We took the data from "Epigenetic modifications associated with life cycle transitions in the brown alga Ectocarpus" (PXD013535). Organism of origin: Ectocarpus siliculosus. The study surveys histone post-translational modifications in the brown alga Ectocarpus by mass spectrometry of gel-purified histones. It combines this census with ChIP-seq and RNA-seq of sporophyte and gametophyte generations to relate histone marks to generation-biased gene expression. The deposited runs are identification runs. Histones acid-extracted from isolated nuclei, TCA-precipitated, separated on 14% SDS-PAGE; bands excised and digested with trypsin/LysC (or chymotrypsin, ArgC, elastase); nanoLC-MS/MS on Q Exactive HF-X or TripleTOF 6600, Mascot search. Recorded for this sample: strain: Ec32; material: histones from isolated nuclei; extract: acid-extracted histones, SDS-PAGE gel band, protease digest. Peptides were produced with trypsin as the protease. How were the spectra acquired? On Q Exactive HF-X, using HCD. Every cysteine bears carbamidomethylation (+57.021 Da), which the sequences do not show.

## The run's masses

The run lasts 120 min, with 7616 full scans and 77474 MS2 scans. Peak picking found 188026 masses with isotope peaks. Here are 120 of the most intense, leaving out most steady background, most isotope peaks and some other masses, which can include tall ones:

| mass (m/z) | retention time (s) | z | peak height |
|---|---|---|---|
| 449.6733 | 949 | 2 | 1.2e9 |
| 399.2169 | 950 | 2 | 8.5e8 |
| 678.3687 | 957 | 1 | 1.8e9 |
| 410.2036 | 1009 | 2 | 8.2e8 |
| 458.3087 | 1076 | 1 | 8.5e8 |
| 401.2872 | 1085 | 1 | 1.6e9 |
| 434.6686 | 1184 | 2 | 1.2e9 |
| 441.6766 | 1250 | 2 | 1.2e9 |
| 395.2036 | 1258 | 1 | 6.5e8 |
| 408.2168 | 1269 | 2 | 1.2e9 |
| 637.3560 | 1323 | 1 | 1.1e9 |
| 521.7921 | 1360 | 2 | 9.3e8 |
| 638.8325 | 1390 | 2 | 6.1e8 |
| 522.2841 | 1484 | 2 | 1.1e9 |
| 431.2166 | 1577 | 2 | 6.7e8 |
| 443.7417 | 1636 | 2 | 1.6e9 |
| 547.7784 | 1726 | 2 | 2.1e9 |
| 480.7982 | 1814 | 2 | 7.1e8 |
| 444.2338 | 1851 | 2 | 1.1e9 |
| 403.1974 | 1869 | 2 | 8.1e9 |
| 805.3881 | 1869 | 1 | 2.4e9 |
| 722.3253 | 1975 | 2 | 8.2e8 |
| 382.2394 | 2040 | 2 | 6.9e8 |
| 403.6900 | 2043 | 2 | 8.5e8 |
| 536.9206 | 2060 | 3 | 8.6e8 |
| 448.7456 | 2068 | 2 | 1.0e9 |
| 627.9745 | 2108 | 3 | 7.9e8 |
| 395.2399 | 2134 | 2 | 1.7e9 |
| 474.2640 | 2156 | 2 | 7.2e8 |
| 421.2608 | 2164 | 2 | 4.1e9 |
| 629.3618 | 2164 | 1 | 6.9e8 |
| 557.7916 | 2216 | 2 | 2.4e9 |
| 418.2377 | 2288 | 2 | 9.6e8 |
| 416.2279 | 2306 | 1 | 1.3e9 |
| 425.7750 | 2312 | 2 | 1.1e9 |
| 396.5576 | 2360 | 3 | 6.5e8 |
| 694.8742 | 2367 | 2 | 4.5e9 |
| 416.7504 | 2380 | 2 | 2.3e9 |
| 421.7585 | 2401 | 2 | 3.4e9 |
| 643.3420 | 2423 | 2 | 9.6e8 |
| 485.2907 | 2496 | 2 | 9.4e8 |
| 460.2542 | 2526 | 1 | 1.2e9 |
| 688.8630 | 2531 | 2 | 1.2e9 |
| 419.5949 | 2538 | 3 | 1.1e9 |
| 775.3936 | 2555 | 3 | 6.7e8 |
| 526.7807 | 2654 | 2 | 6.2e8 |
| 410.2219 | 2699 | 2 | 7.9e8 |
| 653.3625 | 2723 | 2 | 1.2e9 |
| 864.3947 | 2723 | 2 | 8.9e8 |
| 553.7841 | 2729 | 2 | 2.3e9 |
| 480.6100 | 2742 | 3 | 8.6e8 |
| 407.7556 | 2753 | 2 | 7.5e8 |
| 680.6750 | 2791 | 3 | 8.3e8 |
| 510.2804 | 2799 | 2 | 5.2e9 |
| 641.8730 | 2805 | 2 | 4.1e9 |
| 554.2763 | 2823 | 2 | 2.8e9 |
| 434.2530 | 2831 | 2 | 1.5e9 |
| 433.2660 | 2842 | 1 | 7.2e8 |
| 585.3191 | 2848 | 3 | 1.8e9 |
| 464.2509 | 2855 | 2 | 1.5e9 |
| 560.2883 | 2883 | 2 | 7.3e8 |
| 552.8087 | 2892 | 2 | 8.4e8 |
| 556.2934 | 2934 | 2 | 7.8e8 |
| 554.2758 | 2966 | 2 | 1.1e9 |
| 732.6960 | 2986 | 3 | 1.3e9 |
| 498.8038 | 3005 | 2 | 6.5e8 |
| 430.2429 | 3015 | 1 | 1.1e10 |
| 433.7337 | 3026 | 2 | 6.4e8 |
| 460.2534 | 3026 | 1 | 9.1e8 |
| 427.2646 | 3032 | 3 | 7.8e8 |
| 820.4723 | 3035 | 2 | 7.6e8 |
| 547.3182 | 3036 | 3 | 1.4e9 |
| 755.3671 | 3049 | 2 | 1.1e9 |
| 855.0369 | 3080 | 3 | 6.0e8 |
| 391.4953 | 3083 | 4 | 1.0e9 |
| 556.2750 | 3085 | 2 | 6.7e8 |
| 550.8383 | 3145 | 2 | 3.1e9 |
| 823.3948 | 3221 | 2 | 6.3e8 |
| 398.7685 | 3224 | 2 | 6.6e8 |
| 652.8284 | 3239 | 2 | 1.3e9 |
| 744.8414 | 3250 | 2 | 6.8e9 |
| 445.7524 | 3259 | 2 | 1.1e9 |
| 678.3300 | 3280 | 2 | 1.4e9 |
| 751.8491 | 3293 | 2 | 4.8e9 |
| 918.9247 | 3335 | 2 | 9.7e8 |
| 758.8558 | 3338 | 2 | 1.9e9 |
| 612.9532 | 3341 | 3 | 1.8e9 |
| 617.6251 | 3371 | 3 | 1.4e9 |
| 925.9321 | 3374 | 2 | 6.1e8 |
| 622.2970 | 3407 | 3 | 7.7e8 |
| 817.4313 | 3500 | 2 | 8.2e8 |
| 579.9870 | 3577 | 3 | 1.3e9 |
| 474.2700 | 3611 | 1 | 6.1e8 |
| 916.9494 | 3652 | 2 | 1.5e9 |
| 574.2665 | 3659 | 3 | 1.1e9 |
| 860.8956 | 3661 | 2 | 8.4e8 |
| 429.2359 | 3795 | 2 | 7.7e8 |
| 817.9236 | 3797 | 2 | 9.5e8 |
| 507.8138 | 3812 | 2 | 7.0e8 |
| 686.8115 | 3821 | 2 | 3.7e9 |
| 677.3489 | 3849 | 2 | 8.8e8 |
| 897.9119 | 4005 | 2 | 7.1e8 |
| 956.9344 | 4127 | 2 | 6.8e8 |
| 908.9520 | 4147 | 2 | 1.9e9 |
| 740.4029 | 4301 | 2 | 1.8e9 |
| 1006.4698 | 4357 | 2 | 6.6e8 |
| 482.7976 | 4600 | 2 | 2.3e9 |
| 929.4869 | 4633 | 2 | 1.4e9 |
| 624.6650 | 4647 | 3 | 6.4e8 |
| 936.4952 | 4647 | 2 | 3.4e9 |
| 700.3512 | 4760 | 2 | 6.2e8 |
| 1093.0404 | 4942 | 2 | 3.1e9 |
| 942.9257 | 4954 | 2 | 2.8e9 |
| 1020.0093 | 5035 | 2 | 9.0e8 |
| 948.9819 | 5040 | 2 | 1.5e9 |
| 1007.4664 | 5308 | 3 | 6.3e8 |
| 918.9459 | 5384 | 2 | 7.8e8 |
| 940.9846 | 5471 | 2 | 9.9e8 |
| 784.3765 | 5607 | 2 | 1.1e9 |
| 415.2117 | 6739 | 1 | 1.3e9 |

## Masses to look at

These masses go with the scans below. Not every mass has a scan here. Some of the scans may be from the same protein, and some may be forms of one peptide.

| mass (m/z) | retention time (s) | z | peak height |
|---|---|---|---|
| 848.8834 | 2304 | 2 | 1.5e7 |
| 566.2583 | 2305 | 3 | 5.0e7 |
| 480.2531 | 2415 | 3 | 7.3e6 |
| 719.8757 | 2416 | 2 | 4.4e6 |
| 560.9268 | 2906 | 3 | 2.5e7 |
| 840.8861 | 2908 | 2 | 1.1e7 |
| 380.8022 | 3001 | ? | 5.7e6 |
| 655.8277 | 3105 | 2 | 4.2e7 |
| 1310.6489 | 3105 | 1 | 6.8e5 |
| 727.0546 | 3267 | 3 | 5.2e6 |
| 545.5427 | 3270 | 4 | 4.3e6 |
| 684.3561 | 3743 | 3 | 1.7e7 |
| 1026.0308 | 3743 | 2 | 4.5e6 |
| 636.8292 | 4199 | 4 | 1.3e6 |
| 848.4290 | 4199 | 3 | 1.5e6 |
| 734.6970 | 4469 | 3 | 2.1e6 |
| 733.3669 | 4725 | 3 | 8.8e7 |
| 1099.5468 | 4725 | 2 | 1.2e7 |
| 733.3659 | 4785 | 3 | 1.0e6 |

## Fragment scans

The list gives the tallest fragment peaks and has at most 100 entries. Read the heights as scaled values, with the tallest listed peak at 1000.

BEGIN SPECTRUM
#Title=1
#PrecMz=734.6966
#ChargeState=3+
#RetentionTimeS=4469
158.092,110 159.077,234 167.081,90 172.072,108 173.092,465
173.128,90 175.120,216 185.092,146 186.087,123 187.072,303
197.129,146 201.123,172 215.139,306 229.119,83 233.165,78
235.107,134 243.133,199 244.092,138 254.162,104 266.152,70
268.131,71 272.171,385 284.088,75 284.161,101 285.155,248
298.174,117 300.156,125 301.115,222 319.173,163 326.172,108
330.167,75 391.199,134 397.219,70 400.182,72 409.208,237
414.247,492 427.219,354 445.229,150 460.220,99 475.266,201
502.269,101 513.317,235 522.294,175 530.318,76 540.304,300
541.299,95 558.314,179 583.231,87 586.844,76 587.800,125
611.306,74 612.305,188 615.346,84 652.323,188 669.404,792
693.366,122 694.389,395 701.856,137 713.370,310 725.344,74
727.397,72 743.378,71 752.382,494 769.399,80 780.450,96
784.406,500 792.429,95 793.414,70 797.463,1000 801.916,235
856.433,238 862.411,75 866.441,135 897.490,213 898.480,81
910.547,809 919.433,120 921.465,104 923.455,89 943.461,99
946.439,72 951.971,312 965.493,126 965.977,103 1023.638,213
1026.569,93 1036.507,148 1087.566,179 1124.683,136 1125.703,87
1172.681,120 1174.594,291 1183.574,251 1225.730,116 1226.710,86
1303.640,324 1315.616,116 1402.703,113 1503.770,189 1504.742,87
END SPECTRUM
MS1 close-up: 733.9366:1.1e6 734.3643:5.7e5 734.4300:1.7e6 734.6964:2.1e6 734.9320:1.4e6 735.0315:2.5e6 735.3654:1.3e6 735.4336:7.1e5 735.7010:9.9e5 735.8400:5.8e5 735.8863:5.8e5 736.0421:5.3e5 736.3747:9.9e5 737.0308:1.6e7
Peptide call: DAIGNEVTVESW(kyn)LATHGVGSR, fairly confident, 90%
Explained peaks: {"y1-NH3+": 158.092, "a2+": 159.077, "y1+": 175.120, "b2+": 187.072, "internal IGN": 285.155, "b3+": 300.156, "internal GNE": 301.115, "y3+": 319.173, "internal EVT": 330.167, "internal SW(kyn)L": 391.199, "internal GNEV": 400.182, "y5+": 475.266, "b6-NH3+": 583.231, "y11++": 587.800, "y12++": 652.323, "y13++": 701.856, "y7+": 713.370, "y14-H2O++": 743.378, "y14++": 752.382, "y8+": 784.406, "y15++": 801.916, "y16++": 866.441, "y9+": 897.490, "y17++": 923.455, "y18-NH3++": 943.461, "y18++": 951.971, "y10+": 1087.566, "y11+": 1174.594, "y12+": 1303.640, "y13+": 1402.703, "y14+": 1503.770}

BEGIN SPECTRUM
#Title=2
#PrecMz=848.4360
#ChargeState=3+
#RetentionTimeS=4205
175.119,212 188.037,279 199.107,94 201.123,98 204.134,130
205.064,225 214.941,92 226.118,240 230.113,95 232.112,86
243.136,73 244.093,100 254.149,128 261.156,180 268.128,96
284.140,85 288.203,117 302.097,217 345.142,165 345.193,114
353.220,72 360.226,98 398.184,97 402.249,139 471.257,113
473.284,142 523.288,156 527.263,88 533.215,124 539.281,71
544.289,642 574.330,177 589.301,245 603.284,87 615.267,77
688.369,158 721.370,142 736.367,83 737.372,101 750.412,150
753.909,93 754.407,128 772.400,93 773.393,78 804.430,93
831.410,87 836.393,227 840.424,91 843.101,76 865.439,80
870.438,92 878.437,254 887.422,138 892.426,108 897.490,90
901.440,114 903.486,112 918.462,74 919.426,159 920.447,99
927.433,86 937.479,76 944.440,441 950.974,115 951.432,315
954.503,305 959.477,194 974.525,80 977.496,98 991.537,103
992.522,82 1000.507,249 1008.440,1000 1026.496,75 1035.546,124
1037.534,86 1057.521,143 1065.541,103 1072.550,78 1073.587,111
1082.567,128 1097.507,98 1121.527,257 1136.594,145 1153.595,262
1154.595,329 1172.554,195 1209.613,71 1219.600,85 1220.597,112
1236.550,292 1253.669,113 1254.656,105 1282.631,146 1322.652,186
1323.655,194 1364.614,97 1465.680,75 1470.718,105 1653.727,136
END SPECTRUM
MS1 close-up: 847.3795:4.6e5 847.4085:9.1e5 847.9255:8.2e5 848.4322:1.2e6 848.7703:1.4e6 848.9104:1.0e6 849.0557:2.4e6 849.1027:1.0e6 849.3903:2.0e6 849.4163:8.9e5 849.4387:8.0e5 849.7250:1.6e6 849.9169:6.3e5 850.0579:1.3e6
Peptide call: KVQDYGIVAVCTHLGCVVPWNK, confident, 99%
Explained peaks: {"y2+": 261.156, "b4+": 471.257, "y4-NH3+": 527.263, "y4+": 544.289, "b13++": 736.367, "b7+": 804.430, "y15++": 870.438, "b16-H2O++": 892.426, "b16++": 901.440, "b8+": 903.486, "y16-NH3++": 918.462, "b17++": 950.974, "y8+": 959.477, "b9+": 974.525, "b18++": 1000.507, "y9+": 1072.550, "b10+": 1073.587, "y10+": 1209.613, "y12+": 1470.718}

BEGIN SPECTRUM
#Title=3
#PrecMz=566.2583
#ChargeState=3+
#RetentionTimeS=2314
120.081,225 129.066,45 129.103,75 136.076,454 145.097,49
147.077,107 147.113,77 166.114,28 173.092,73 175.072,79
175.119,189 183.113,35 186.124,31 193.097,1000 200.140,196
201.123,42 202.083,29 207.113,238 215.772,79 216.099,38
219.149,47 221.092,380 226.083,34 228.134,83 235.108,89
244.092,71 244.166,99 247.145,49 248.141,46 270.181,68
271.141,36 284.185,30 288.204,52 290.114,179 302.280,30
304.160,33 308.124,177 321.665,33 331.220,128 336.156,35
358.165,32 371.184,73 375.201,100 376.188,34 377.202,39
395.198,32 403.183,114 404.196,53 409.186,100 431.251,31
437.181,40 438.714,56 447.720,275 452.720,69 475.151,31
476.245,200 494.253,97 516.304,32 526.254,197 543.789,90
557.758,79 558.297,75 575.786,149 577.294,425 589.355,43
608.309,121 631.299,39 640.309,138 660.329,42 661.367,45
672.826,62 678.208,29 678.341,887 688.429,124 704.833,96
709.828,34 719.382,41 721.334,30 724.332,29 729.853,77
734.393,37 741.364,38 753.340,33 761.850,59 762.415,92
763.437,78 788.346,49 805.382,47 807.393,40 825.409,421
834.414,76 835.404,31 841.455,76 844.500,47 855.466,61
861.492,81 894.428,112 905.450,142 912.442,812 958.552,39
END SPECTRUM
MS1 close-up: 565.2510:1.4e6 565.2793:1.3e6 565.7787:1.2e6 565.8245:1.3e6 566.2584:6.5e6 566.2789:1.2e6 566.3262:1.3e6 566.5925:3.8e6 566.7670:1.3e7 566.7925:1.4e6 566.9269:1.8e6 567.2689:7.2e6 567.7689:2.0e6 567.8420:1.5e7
Peptide call: SSNEEVFVPDM(ox)DRR, fairly confident, 85%; or SSNEEVFVP(ox)DMDRR, doubtful, 15%
Positional isomers that this scan does not fully resolve.
Explained peaks, taking the likeliest candidate: {"Imm-F": 120.081, "a2+": 147.077, "y2++": 166.114, "b2+": 175.072, "y1+": 175.119, "y2+": 331.220, "y6-CH4SO++": 371.184, "y6++": 403.183, "y7++": 452.720, "y8-CH4SO++": 494.253, "y8++": 526.254, "y9-CH4SO++": 543.789, "y9++": 575.786, "y10-CH4SO++": 608.309, "y10-H2O++": 631.299, "y10++": 640.309, "y11++": 704.833, "y12-CH4SO++": 729.853, "y6-CH4SO+": 741.364, "y12-NH3++": 753.340, "y12++": 761.850, "y6-NH3+": 788.346}

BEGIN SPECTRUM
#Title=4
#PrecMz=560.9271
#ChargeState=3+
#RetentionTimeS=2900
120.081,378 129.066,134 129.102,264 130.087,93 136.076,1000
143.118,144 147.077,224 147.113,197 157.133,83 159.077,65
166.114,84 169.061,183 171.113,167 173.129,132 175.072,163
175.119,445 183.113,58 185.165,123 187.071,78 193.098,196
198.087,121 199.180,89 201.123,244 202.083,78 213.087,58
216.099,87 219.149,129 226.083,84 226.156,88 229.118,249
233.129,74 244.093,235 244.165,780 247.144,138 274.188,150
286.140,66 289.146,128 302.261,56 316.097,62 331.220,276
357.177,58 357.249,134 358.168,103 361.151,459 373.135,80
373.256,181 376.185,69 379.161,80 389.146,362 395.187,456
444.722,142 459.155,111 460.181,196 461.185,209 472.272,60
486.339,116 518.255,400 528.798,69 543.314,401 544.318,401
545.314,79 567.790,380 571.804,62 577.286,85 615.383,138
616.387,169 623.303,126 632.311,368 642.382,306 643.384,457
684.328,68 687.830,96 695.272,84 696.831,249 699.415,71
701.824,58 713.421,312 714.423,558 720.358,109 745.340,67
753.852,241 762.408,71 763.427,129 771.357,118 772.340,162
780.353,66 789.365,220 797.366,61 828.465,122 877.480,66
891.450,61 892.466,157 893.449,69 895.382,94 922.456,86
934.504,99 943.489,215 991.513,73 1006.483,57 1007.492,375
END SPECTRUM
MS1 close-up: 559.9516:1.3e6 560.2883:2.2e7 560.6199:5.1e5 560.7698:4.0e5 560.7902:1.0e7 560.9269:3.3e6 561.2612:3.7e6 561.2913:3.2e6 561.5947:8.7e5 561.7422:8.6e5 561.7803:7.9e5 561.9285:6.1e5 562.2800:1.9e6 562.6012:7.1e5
Against scan 3, this peptide measures about 15.99 Da lighter. Recurring here: that scan's b2+, y1+, y2+ and y2++. Moved by the same mass, divided by the ion's charge: that scan's y6++ to 395.187, y7++ to 444.722, y8++ to 518.255, y9++ to 567.790, y10++ to 632.311.
Peptide call: SSNEEVFVPDMDRR, confident, 99%
Explained peaks: {"Imm-F": 120.081, "a2+": 147.077, "y2++": 166.114, "b2+": 175.072, "y1+": 175.119, "y4++": 289.146, "y2+": 331.220, "internal NEE": 373.135, "internal EVF": 376.185, "y6++": 395.187, "y7++": 444.722, "internal PDMD": 459.155, "y8++": 518.255, "y9++": 567.790, "y4+": 577.286, "y10-H2O++": 623.303, "y10++": 632.311, "y11-H2O++": 687.830, "y11++": 696.831, "y12-NH3++": 745.340, "y12++": 753.852, "y6-H2O+": 771.357, "y6-NH3+": 772.340, "y6+": 789.365, "y13++": 797.366}

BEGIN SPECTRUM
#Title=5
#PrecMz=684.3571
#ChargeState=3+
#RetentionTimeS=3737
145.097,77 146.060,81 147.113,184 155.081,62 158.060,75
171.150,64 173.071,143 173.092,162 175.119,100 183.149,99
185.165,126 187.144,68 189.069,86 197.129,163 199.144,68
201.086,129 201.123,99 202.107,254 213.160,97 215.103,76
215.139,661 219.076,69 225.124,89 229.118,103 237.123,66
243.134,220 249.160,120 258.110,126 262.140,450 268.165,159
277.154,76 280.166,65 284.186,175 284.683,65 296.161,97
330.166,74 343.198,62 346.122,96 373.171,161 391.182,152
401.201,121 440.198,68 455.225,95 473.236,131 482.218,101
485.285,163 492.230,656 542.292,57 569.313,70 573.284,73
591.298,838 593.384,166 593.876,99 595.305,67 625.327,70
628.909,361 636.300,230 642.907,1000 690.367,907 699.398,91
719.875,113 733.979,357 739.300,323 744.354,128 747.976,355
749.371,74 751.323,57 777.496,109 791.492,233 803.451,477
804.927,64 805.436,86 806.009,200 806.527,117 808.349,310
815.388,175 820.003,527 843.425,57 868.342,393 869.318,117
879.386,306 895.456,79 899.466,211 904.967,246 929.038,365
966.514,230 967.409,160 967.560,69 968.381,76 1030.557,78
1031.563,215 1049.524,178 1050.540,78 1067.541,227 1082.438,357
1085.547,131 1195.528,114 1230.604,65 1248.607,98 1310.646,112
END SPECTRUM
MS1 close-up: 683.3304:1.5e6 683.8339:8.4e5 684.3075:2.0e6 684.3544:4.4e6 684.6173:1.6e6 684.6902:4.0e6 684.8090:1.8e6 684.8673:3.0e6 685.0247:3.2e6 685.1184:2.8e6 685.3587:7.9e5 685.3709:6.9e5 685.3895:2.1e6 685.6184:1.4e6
Peptide call: ELAEGIKGDATYLVVTEDK, confident, 99%
Explained peaks: {"y1+": 147.113, "a2+": 215.139, "b2-H2O+": 225.124, "b2+": 243.134, "internal AEG": 258.110, "y2+": 262.140, "b3-H2O+": 296.161, "internal VTE": 330.166, "internal TED": 346.122, "y3-H2O+": 373.171, "y3+": 391.182, "y4+": 492.230, "y5-H2O+": 573.284, "y5+": 591.298, "b6-H2O+": 595.305, "y6+": 690.367, "y13++": 719.875, "y7+": 803.451, "y15++": 804.927, "y15++ 13C": 805.436, "b17++": 895.456, "y17++": 904.967, "y8+": 966.514, "y9-NH3+": 1050.540, "b11+": 1085.547, "b12-H2O+": 1230.604, "b12+": 1248.607, "y12+": 1310.646}

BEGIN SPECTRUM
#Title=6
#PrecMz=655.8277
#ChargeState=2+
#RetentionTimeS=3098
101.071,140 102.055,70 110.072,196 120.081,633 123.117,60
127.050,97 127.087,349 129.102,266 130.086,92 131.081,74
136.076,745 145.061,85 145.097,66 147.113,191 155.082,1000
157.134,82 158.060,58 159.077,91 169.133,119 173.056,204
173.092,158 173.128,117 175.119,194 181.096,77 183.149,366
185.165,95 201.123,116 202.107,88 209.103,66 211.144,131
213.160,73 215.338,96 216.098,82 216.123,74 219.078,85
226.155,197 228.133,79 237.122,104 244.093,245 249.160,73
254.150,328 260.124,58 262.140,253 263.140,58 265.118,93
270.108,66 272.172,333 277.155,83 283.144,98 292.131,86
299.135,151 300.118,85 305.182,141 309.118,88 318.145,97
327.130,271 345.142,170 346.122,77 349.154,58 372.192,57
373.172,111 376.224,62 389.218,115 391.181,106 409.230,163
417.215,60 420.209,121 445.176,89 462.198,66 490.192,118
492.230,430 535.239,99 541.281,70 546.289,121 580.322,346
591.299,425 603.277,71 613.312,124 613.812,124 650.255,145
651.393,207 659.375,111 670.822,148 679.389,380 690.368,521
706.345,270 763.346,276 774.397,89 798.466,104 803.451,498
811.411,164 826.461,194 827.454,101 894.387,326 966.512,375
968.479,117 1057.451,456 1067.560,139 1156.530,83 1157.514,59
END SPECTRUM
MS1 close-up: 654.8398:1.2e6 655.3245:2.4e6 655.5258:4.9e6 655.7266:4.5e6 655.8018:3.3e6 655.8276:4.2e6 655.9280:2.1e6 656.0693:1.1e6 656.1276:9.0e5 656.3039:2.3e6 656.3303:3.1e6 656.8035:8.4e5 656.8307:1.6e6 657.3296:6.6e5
Relative to scan 5, this peptide measures about 740.41 Da lighter. The peaks in common include that scan's y1+, y2+, y3+, y4+, y5+, y6+, y7+ and y8+. Moved by the same mass: that scan's b11+ to 345.142 (b4+ here).
Peptide call: GDATYLVVTEDK, confident, 99%
Explained peaks: {"Imm-E": 102.055, "y1-H2O+": 129.102, "y1-NH3+": 130.086, "Imm-Y": 136.076, "a2+": 145.061, "y1+": 147.113, "b2+": 173.056, "a3+": 216.098, "b3+": 244.093, "y2+": 262.140, "b4-H2O+": 327.130, "b4+": 345.142, "internal TED": 346.122, "y3-H2O+": 373.172, "internal YLV": 376.224, "y3+": 391.181, "b5-H2O+": 490.192, "y4+": 492.230, "y5+": 591.299, "b6-H2O+": 603.277, "y6+": 690.368, "y7+": 803.451, "y8+": 966.512, "y9+": 1067.560}
Likely co-fragmented peptide: GPVYMLDDDGTK, 2+, precursor 655.80. Ions: b2+ 155.082, b3+ 254.150, y3+ 305.182, b4+ 417.215, y4+ 420.209, y5+ 535.239, y7+ 763.346, y8+ 894.387, y9+ 1057.451

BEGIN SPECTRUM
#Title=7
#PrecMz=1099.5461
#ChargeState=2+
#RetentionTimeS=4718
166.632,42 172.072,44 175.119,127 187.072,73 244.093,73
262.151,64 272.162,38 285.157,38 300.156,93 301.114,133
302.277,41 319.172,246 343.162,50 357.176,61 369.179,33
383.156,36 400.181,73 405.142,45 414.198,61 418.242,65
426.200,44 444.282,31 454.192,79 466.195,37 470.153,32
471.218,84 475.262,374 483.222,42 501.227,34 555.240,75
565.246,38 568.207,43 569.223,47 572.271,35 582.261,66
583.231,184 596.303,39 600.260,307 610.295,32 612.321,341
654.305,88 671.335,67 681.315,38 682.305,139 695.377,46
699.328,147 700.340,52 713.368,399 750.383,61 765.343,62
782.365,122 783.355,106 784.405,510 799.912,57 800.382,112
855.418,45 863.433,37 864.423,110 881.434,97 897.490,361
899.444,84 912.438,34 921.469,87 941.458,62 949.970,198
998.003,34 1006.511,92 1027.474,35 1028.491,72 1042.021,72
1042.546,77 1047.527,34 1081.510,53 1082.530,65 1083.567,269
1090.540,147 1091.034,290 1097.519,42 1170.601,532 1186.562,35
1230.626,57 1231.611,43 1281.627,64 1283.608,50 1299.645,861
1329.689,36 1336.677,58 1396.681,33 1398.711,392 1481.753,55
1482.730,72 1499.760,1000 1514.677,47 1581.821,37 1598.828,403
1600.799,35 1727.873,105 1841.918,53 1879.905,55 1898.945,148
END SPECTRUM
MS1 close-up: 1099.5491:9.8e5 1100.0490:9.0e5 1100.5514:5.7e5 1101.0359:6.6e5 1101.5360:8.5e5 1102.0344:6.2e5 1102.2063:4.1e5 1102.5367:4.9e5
Compared with scan 1, the neutral mass is about 3.99 Da lighter. The peaks in common include scan 1's b2+, b3+, y1+, y3+, y5+, y7+, y8+ and y9+. Moved by the same mass: that scan's y10+ to 1083.567, y11+ to 1170.601, y12+ to 1299.645, y13+ to 1398.711, y14+ to 1499.760.
Peptide call: DAIGNEVTVESWLATHGVGSR, confident, 99%
Explained peaks: {"internal GN": 172.072, "y1+": 175.119, "b2+": 187.072, "internal NE": 244.093, "y2+": 262.151, "a3+": 272.162, "internal IGN": 285.157, "b3+": 300.156, "internal GNE": 301.114, "y3+": 319.172, "internal NEV": 343.162, "b4+": 357.176, "internal GNEV": 400.181, "internal IGNE": 414.198, "y4+": 418.242, "b5-NH3+": 454.192, "b5+": 471.218, "y5+": 475.262, "a6+": 572.271, "b6-NH3+": 583.231, "b6+": 600.260, "y6+": 612.321, "a7+": 671.335, "b7-H2O+": 681.315, "b7-NH3+": 682.305, "b7+": 699.328, "y7+": 713.368, "y14++": 750.383, "b8-H2O+": 782.365, "b8-NH3+": 783.355, "y8+": 784.405, "y15++": 799.912, "b8+": 800.382, "b9-H2O+": 881.434, "y9+": 897.490, "b9+": 899.444, "y17++": 921.469, "y18-NH3++": 941.458, "y18++": 949.970, "y19-NH3++": 998.003, "y19++": 1006.511, "b10+": 1028.491, "y20++": 1042.021, "y10+": 1083.567, "prec-H2O++": 1090.540, "prec-NH3++": 1091.034, "b11-H2O+": 1097.519, "y11+": 1170.601, "y12-H2O+": 1281.627, "y12+": 1299.645, "b13-H2O+": 1396.681, "y13+": 1398.711, "y14-H2O+": 1481.753, "y14-NH3+": 1482.730, "y14+": 1499.760, "y15+": 1598.828, "y16+": 1727.873, "y17+": 1841.918, "b18+": 1879.905, "y18+": 1898.945}

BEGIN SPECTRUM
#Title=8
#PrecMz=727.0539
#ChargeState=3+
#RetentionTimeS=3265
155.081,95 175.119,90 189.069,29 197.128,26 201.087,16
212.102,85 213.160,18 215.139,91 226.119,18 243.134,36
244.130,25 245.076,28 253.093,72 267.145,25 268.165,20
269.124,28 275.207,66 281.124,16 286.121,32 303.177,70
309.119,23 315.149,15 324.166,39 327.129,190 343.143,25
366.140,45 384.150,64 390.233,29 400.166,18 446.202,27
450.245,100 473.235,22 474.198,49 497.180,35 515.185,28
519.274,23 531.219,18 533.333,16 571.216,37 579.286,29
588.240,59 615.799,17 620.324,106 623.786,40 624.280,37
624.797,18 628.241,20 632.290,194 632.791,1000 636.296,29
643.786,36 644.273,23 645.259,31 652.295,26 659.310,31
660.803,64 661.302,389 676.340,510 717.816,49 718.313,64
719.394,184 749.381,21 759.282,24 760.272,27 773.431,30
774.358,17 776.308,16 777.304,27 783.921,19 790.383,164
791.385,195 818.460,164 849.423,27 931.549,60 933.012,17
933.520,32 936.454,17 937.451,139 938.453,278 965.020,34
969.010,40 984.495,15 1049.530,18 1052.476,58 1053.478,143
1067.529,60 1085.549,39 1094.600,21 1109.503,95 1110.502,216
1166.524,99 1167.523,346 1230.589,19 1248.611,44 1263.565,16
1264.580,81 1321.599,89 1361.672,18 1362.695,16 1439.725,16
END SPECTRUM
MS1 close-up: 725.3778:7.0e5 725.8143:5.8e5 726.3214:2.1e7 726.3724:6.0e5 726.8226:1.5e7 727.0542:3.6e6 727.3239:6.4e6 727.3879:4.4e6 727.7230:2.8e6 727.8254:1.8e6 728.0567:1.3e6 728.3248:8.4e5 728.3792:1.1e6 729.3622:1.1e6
Against scan 5, the neutral mass is about 128.09 Da heavier. The peaks in common include that scan's b2+, b11+ and b12+. Shifted by that mass: that scan's y1+ to 275.207 (y2+ here), y2+ to 390.233 (y3+ here), y3+ to 519.274 (y4+ here), y4+ to 620.324 (y5+ here), y5+ to 719.394 (y6+ here).
Peptide call: ELAEGIKGDATYLVVTEDKK, fairly confident, 90%
Explained peaks: {"a2+": 215.139, "b2+": 243.134, "y2+": 275.207, "y3+": 390.233, "y4+": 519.274, "b12-H2O++": 615.799, "y5+": 620.324, "b12++": 624.797, "y6+": 719.394, "y14++": 783.921, "y7+": 818.460, "y8+": 931.549, "y18++": 969.010, "b10+": 984.495, "b11-H2O+": 1067.529, "b11+": 1085.549, "y9+": 1094.600, "b12-H2O+": 1230.589, "b12+": 1248.611, "b13+": 1361.672}
Likely co-fragmented peptide: MGPGGDFNPEFQR, 2+, precursor 726.32. Ions: y1+ 175.119, b2+ 189.069, b3+ 286.121, y2+ 303.177, b4+ 343.143, b5+ 400.166, y3+ 450.245, y4+ 579.286, y5+ 676.340, y6+ 790.383, y7+ 937.451, y8+ 1052.476, y9+ 1109.503, y10+ 1166.524, y11+ 1263.565

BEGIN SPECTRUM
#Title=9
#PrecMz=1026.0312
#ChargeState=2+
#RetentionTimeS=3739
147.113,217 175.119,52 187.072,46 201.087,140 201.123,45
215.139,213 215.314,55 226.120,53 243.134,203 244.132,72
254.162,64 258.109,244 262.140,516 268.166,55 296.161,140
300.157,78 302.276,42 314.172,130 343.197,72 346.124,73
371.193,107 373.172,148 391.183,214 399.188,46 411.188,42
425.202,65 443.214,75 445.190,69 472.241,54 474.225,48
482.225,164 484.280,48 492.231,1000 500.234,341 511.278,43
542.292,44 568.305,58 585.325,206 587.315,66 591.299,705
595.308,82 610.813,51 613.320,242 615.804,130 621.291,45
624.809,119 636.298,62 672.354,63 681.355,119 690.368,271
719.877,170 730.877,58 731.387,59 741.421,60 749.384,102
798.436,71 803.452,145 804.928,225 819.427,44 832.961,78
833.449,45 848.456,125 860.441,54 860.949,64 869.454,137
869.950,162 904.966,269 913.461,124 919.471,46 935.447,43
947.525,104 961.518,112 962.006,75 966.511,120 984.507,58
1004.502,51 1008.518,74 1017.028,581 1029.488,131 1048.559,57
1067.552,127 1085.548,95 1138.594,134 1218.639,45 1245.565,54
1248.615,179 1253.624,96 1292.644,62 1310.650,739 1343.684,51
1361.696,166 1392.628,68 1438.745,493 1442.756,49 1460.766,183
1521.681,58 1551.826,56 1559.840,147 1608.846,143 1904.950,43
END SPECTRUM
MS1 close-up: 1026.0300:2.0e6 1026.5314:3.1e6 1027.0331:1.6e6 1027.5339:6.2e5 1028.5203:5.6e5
The same neutral mass as scan 5, in a different charge state and at about the same time. Recurring here: that scan's y5+, y6+, y7+, y8+, y12+, y13++, y15++ and y17++.
Peptide call: ELAEGIKGDATYLVVTEDK, confident, 99%
Explained peaks: {"y1+": 147.113, "internal EG": 187.072, "internal AE": 201.087, "internal VT": 201.123, "a2+": 215.139, "b2+": 243.134, "y2-H2O+": 244.132, "internal AEG": 258.109, "y2+": 262.140, "b3-H2O+": 296.161, "internal EGI": 300.157, "b3+": 314.172, "internal TED": 346.124, "internal LAEG": 371.193, "y3-H2O+": 373.172, "y3+": 391.183, "b4-H2O+": 425.202, "b4+": 443.214, "internal VTED": 445.190, "a5+": 472.241, "y4-H2O+": 474.225, "b5-H2O+": 482.225, "y4+": 492.231, "b5+": 500.234, "a6+": 585.325, "y5+": 591.299, "b6-H2O+": 595.308, "b6+": 613.320, "b12-H2O++": 615.804, "b12++": 624.809, "y6-H2O+": 672.354, "b13++": 681.355, "y6+": 690.368, "y13++": 719.877, "b7+": 741.421, "b8+": 798.436, "y7+": 803.452, "y15++": 804.928, "y16-H2O++": 860.441, "y16-H2O++ 13C": 860.949, "y16++": 869.454, "y16++ 13C": 869.950, "y17++": 904.966, "b9+": 913.461, "y18++": 961.518, "y8+": 966.511, "b10+": 984.507, "prec-H2O++": 1017.028, "b11+": 1085.548, "y10+": 1138.594, "b12+": 1248.615, "y11+": 1253.624, "y12-H2O+": 1292.644, "y12+": 1310.650, "b13-H2O+": 1343.684, "b13+": 1361.696, "y13+": 1438.745, "b14-H2O+": 1442.756, "b14+": 1460.766, "y14+": 1551.826, "b15+": 1559.840, "y15+": 1608.846, "b18+": 1904.950}

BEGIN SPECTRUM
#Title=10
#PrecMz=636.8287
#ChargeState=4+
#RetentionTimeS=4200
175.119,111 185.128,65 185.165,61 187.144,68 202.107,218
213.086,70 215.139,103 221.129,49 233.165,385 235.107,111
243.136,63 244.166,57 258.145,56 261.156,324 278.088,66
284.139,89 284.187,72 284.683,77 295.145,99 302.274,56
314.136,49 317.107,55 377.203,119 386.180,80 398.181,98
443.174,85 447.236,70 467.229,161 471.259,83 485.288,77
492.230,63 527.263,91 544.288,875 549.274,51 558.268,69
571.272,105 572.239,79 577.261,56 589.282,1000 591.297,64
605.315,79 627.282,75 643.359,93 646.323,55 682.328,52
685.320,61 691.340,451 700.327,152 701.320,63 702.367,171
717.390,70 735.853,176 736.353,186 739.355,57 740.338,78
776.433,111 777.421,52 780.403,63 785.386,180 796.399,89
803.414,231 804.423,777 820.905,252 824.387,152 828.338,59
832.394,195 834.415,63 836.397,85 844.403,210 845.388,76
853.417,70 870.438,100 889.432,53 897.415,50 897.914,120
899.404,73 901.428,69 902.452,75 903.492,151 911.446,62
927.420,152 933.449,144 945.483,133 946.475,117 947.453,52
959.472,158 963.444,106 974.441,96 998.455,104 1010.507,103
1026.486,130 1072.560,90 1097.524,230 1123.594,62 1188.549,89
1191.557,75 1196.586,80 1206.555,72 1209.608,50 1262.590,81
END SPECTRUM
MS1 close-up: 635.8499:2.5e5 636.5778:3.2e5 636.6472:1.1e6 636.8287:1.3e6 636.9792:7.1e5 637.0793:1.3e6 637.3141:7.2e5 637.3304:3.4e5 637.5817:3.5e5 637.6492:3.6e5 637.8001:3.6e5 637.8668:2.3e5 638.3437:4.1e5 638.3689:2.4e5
Peptide call: KVQDYGIVAVCTHLGCVVPWNK picked at isotope +1, confident, 99%
Explained peaks: {"y2+": 261.156, "internal PWN": 398.181, "y3+": 447.236, "b4+": 471.259, "y4-NH3+": 527.263, "y4+": 544.288, "y10++": 605.315, "y5+": 643.359, "b6+": 691.340, "y12++": 735.853, "y12++ 13C": 736.353, "a7+": 776.433, "y13++": 785.386, "b7+": 804.423, "y14++": 820.905, "y15++": 870.438, "b16++": 901.428, "y7+": 902.452, "b8+": 903.492, "y17-H2O++": 946.475, "y8+": 959.472, "y9+": 1072.560, "y10+": 1209.608}

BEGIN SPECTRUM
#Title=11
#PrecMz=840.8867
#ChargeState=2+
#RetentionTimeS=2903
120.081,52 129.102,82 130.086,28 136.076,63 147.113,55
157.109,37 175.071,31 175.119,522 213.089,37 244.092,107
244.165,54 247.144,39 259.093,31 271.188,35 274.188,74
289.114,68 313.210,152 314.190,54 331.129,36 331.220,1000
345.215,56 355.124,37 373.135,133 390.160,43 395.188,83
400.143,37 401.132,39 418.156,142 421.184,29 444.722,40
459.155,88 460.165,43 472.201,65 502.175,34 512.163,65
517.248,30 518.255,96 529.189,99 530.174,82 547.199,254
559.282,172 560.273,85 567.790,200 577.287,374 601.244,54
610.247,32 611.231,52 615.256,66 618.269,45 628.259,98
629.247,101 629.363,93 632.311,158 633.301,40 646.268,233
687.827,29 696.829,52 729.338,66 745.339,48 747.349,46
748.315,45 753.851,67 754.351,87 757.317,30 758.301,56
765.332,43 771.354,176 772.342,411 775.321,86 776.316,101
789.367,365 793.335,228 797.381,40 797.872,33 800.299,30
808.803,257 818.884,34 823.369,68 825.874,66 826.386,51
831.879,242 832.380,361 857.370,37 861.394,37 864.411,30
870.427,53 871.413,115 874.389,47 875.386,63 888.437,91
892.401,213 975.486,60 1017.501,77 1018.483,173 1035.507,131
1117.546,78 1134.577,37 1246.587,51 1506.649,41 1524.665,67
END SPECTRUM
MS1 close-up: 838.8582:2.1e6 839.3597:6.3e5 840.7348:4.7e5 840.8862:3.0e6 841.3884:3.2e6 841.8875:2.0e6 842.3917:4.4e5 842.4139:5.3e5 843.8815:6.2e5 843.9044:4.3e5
The same neutral mass as scan 4, at another charge and at about the same time. The peaks in common include that scan's y4+, y6+, y7++, y8++, y9++, y10++, y11++ and y12++.
Peptide call: SSNEEVFVPDMDRR, confident, 99%
Explained peaks: {"Imm-F": 120.081, "y1-H2O+": 157.109, "b2+": 175.071, "y1+": 175.119, "internal PD": 213.089, "internal NE": 244.092, "internal VF": 247.144, "internal EE": 259.093, "b3+": 289.114, "y2-H2O+": 313.210, "y2-NH3+": 314.190, "y2+": 331.220, "internal NEE-H2O": 355.124, "internal NEE": 373.135, "a4+": 390.160, "b4-H2O+": 400.143, "b4-NH3+": 401.132, "b4+": 418.156, "y7++": 444.722, "internal PDMD": 459.155, "internal SNEE": 460.165, "internal NEEV": 472.201, "y8++": 518.255, "b5-H2O+": 529.189, "b5-NH3+": 530.174, "b5+": 547.199, "y4-H2O+": 559.282, "y9++": 567.790, "y4+": 577.287, "internal PDMDR": 615.256, "a6+": 618.269, "b6-H2O+": 628.259, "b6-NH3+": 629.247, "y10++": 632.311, "b6+": 646.268, "y11-H2O++": 687.827, "y11++": 696.829, "y12-NH3++": 745.339, "y12++": 753.851, "y12++ 13C": 754.351, "y6-H2O+": 771.354, "y6-NH3+": 772.342, "b7-H2O+": 775.321, "b7-NH3+": 776.316, "y6+": 789.367, "b7+": 793.335, "prec-H2O++": 831.879, "prec-H2O++ 13C": 832.380, "a8+": 864.411, "y7-H2O+": 870.427, "y7-NH3+": 871.413, "b8-H2O+": 874.389, "y7+": 888.437, "b8+": 892.401, "y8-H2O+": 1017.501, "y8-NH3+": 1018.483, "y8+": 1035.507, "y9-NH3+": 1117.546, "y9+": 1134.577, "y10-NH3+": 1246.587, "b13+": 1506.649}

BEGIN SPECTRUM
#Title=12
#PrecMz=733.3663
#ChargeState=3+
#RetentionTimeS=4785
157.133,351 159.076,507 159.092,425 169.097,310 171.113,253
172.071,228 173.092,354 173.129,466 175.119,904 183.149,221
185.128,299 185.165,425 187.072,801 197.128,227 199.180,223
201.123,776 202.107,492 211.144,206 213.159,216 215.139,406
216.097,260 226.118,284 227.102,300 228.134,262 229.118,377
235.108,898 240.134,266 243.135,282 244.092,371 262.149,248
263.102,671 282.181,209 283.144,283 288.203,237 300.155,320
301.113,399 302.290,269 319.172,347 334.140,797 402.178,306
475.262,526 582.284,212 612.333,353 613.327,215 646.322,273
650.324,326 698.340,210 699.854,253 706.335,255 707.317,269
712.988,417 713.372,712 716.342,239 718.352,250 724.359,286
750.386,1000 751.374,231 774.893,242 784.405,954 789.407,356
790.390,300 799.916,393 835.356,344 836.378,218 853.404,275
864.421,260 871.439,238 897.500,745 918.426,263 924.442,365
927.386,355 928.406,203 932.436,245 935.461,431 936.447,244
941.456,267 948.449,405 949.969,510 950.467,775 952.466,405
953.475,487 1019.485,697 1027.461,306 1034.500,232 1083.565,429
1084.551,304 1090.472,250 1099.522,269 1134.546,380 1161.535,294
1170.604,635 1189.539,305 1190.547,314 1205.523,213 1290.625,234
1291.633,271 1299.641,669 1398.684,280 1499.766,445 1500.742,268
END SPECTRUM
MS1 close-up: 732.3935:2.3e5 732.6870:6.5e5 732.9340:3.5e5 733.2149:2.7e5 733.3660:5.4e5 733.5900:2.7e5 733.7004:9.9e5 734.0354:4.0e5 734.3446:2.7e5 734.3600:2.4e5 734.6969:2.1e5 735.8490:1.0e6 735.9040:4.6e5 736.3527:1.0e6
Same neutral mass as scan 7, in a different charge state. Shared peaks include scan 7's y9+, y10+, y11+, y12+, y14+, y14++, y15++ and y18++.
Peptide call: DAIGNEVTVESWLATHGVGSR, confident, 99%
Explained peaks: {"a2+": 159.076, "Imm-W": 159.092, "y1+": 175.119, "b2+": 187.072, "y2+": 262.149, "b3+": 300.155, "internal GNE": 301.113, "y3+": 319.172, "y5+": 475.262, "y12++": 650.324, "y13++": 699.854, "y7+": 713.372, "y14++": 750.386, "y8+": 784.405, "y15++": 799.916, "b16-H2O++": 853.404, "y9+": 897.500, "y18-NH3++": 941.456, "y18++": 949.969, "y18++ 13C": 950.467, "y10+": 1083.565, "y11+": 1170.604, "y12+": 1299.641, "y14+": 1499.766}

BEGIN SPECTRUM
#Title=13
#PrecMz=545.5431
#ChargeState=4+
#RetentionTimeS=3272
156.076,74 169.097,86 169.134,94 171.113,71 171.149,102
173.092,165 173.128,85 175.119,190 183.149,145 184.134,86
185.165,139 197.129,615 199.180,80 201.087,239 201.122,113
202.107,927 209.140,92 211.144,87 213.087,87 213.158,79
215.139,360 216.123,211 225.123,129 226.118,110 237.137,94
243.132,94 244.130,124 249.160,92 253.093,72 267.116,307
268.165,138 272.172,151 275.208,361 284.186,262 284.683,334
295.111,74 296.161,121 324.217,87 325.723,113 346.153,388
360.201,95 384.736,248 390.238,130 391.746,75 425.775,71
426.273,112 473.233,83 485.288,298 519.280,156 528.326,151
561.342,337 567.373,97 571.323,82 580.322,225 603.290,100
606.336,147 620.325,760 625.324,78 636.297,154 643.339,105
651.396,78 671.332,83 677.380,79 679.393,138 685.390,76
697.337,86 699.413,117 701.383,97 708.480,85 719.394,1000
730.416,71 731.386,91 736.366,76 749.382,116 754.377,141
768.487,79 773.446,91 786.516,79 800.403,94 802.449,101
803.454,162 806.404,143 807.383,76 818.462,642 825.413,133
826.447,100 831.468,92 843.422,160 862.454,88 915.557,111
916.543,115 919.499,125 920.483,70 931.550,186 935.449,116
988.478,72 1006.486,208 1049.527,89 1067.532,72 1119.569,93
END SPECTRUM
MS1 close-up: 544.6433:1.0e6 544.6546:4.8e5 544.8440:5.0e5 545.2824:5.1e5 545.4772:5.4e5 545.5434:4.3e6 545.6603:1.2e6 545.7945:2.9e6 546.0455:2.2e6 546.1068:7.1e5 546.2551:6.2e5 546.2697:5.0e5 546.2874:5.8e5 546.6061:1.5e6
The same neutral mass as scan 8, at another charge and at about the same time. Recurring here: scan 8's b2+, y2+, y3+, y4+, y5+, y6+, y7+ and y8+.
Peptide call: ELAEGIKGDATYLVVTEDKK, fairly confident, 90%
Explained peaks: {"a2+": 215.139, "b2-H2O+": 225.123, "b2+": 243.132, "y2+": 275.208, "b3-H2O+": 296.161, "y6++": 360.201, "y3+": 390.238, "y4+": 519.280, "y5+": 620.325, "y6-H2O+": 701.383, "y6+": 719.394, "y7+": 818.462, "y15-H2O++": 831.468, "y8+": 931.550, "b11-H2O+": 1067.532}

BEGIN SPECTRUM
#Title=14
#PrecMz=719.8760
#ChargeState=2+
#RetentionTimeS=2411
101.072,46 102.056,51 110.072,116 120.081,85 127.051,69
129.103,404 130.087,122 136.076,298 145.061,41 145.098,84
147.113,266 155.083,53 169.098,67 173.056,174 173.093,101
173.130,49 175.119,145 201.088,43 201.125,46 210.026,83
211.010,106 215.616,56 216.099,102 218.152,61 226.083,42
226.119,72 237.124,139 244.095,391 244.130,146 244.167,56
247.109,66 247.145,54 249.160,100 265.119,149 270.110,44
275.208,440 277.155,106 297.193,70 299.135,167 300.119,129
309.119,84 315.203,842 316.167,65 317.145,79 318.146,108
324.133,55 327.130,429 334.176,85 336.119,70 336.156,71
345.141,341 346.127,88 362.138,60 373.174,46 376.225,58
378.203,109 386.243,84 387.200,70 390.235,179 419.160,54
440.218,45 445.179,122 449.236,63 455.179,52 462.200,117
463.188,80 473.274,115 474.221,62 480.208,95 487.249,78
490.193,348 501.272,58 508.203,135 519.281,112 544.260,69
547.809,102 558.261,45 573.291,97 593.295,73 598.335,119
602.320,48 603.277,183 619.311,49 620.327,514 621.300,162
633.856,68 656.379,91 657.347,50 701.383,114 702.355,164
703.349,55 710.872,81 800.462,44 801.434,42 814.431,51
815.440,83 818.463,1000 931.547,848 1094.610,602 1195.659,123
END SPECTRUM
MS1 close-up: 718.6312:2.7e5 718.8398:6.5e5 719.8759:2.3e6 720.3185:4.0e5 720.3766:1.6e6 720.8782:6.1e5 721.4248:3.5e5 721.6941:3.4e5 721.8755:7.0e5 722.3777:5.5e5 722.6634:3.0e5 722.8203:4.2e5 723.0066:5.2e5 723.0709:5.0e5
Against scan 6, this peptide measures about 128.10 Da heavier. The peaks in common include that scan's b2+, b3+, b4+ and y1+. Moved by the same mass: scan 6's y2+ to 390.235 (y3+ here), y3+ to 519.281 (y4+ here), y4+ to 620.327 (y5+ here), y6+ to 818.463 (y7+ here), y7+ to 931.547 (y8+ here).
Peptide call: GDATYLVVTEDKK, confident, 99%
Explained peaks: {"Imm-E": 102.056, "y1-H2O+": 129.103, "y1-NH3+": 130.087, "Imm-Y": 136.076, "a2+": 145.061, "internal AT-CO": 145.098, "y1+": 147.113, "internal AT-H2O": 155.083, "b2+": 173.056, "internal AT": 173.093, "internal VT-CO": 173.130, "internal VT": 201.125, "a3+": 216.099, "b3-H2O+": 226.083, "internal TY-CO": 237.124, "b3+": 244.095, "internal DK": 244.130, "internal TY-H2O": 247.109, "internal YL-CO": 249.160, "internal TY": 265.119, "y2+": 275.208, "internal YL": 277.155, "a4+": 317.145, "internal ATY-H2O": 318.146, "b4-H2O+": 327.130, "internal ATY": 336.156, "b4+": 345.141, "internal TED": 346.127, "internal EDK": 373.174, "internal YLV": 376.225, "internal TYL": 378.203, "y3+": 390.235, "internal TEDK": 474.221, "a5+": 480.208, "b5-H2O+": 490.193, "y4-H2O+": 501.272, "b5+": 508.203, "y4+": 519.281, "y9++": 547.809, "y10++": 598.335, "y5-H2O+": 602.320, "b6-H2O+": 603.277, "y5+": 620.327, "y11++": 633.856, "y6-H2O+": 701.383, "prec-H2O++": 710.872, "y7-NH3+": 801.434, "y7+": 818.463, "y8+": 931.547, "y9+": 1094.610, "y10+": 1195.659}

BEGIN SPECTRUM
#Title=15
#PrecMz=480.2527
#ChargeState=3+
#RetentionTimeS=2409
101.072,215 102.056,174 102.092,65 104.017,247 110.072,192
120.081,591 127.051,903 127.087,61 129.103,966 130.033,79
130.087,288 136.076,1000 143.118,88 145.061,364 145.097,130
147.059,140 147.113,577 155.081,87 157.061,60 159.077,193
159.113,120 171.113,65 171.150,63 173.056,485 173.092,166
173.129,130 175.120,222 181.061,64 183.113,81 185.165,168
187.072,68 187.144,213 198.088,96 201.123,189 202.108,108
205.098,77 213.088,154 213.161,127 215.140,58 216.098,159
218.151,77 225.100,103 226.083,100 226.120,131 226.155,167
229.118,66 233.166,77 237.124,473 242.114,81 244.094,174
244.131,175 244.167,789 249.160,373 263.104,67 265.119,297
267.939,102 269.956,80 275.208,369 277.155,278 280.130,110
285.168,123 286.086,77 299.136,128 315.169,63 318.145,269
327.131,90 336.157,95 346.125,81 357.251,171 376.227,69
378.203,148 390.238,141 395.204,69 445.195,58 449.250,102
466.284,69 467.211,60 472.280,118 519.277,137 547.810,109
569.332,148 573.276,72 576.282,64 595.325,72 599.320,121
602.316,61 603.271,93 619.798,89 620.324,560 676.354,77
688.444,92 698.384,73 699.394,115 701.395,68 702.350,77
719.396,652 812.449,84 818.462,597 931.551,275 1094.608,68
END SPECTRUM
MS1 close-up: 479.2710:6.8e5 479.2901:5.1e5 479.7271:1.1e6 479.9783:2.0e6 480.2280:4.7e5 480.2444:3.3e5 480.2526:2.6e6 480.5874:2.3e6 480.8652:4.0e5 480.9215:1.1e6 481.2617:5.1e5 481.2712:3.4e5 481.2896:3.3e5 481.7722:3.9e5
The same neutral mass as scan 14, in a different charge state and at about the same time. Recurring here: that scan's y2+, y3+, y4+, y5+, y7+, y8+, y9+ and y9++.
Peptide call: GDATYLVVTEDKK, confident, 99%
Explained peaks: {"Imm-E": 102.056, "y1-H2O+": 129.103, "y1-NH3+": 130.087, "Imm-Y": 136.076, "a2+": 145.061, "y1+": 147.113, "b2+": 173.056, "a3+": 216.098, "b3-H2O+": 226.083, "b3+": 244.094, "y2+": 275.208, "internal ATY-H2O": 318.145, "b4-H2O+": 327.131, "internal ATY": 336.157, "internal TED": 346.125, "internal YLV": 376.227, "internal TYL": 378.203, "y3+": 390.238, "internal VTED": 445.195, "y8++": 466.284, "y4+": 519.277, "y9++": 547.810, "y5-H2O+": 602.316, "b6-H2O+": 603.271, "y5+": 620.324, "y6-H2O+": 701.395, "b7-H2O+": 702.350, "y6+": 719.396, "y7+": 818.462, "y8+": 931.551, "y9+": 1094.608}

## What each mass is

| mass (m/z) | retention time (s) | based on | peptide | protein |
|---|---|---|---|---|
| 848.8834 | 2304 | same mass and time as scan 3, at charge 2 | SSNEEVFVPDM(ox)DRR (site uncertain) | PETC |
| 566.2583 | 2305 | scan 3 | SSNEEVFVPDM(ox)DRR (site uncertain) | PETC |
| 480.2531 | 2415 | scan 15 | GDATYLVVTEDKK | PETC |
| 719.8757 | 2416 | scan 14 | GDATYLVVTEDKK | PETC |
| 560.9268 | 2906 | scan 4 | SSNEEVFVPDMDRR | PETC |
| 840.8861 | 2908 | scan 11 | SSNEEVFVPDMDRR | PETC |
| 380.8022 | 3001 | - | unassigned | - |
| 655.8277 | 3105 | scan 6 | GDATYLVVTEDK | PETC |
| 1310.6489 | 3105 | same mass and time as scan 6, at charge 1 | GDATYLVVTEDK | PETC |
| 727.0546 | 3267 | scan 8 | ELAEGIKGDATYLVVTEDKK | PETC |
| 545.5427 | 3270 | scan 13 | ELAEGIKGDATYLVVTEDKK | PETC |
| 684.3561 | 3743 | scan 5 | ELAEGIKGDATYLVVTEDK | PETC |
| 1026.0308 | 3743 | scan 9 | ELAEGIKGDATYLVVTEDK | PETC |
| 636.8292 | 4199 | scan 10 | KVQDYGIVAVCTHLGCVVPWNK picked at isotope +1 | PETC |
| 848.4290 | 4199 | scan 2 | KVQDYGIVAVCTHLGCVVPWNK | PETC |
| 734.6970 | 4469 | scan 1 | DAIGNEVTVESW(kyn)LATHGVGSR | PETC |
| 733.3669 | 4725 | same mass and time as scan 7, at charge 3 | DAIGNEVTVESWLATHGVGSR | PETC |
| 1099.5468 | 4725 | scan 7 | DAIGNEVTVESWLATHGVGSR | PETC |
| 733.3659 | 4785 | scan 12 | DAIGNEVTVESWLATHGVGSR | PETC |

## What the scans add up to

- Scans 1, 2, 3, 4, 5, 6, 7, 8, 9, 10, 11, 12, 13, 14 and 15: 7 peptides of plastoquinol--plastocyanin reductase (PETC, D7FL45). These scans cover residues 49-62 and 104-165 of its 224 residues.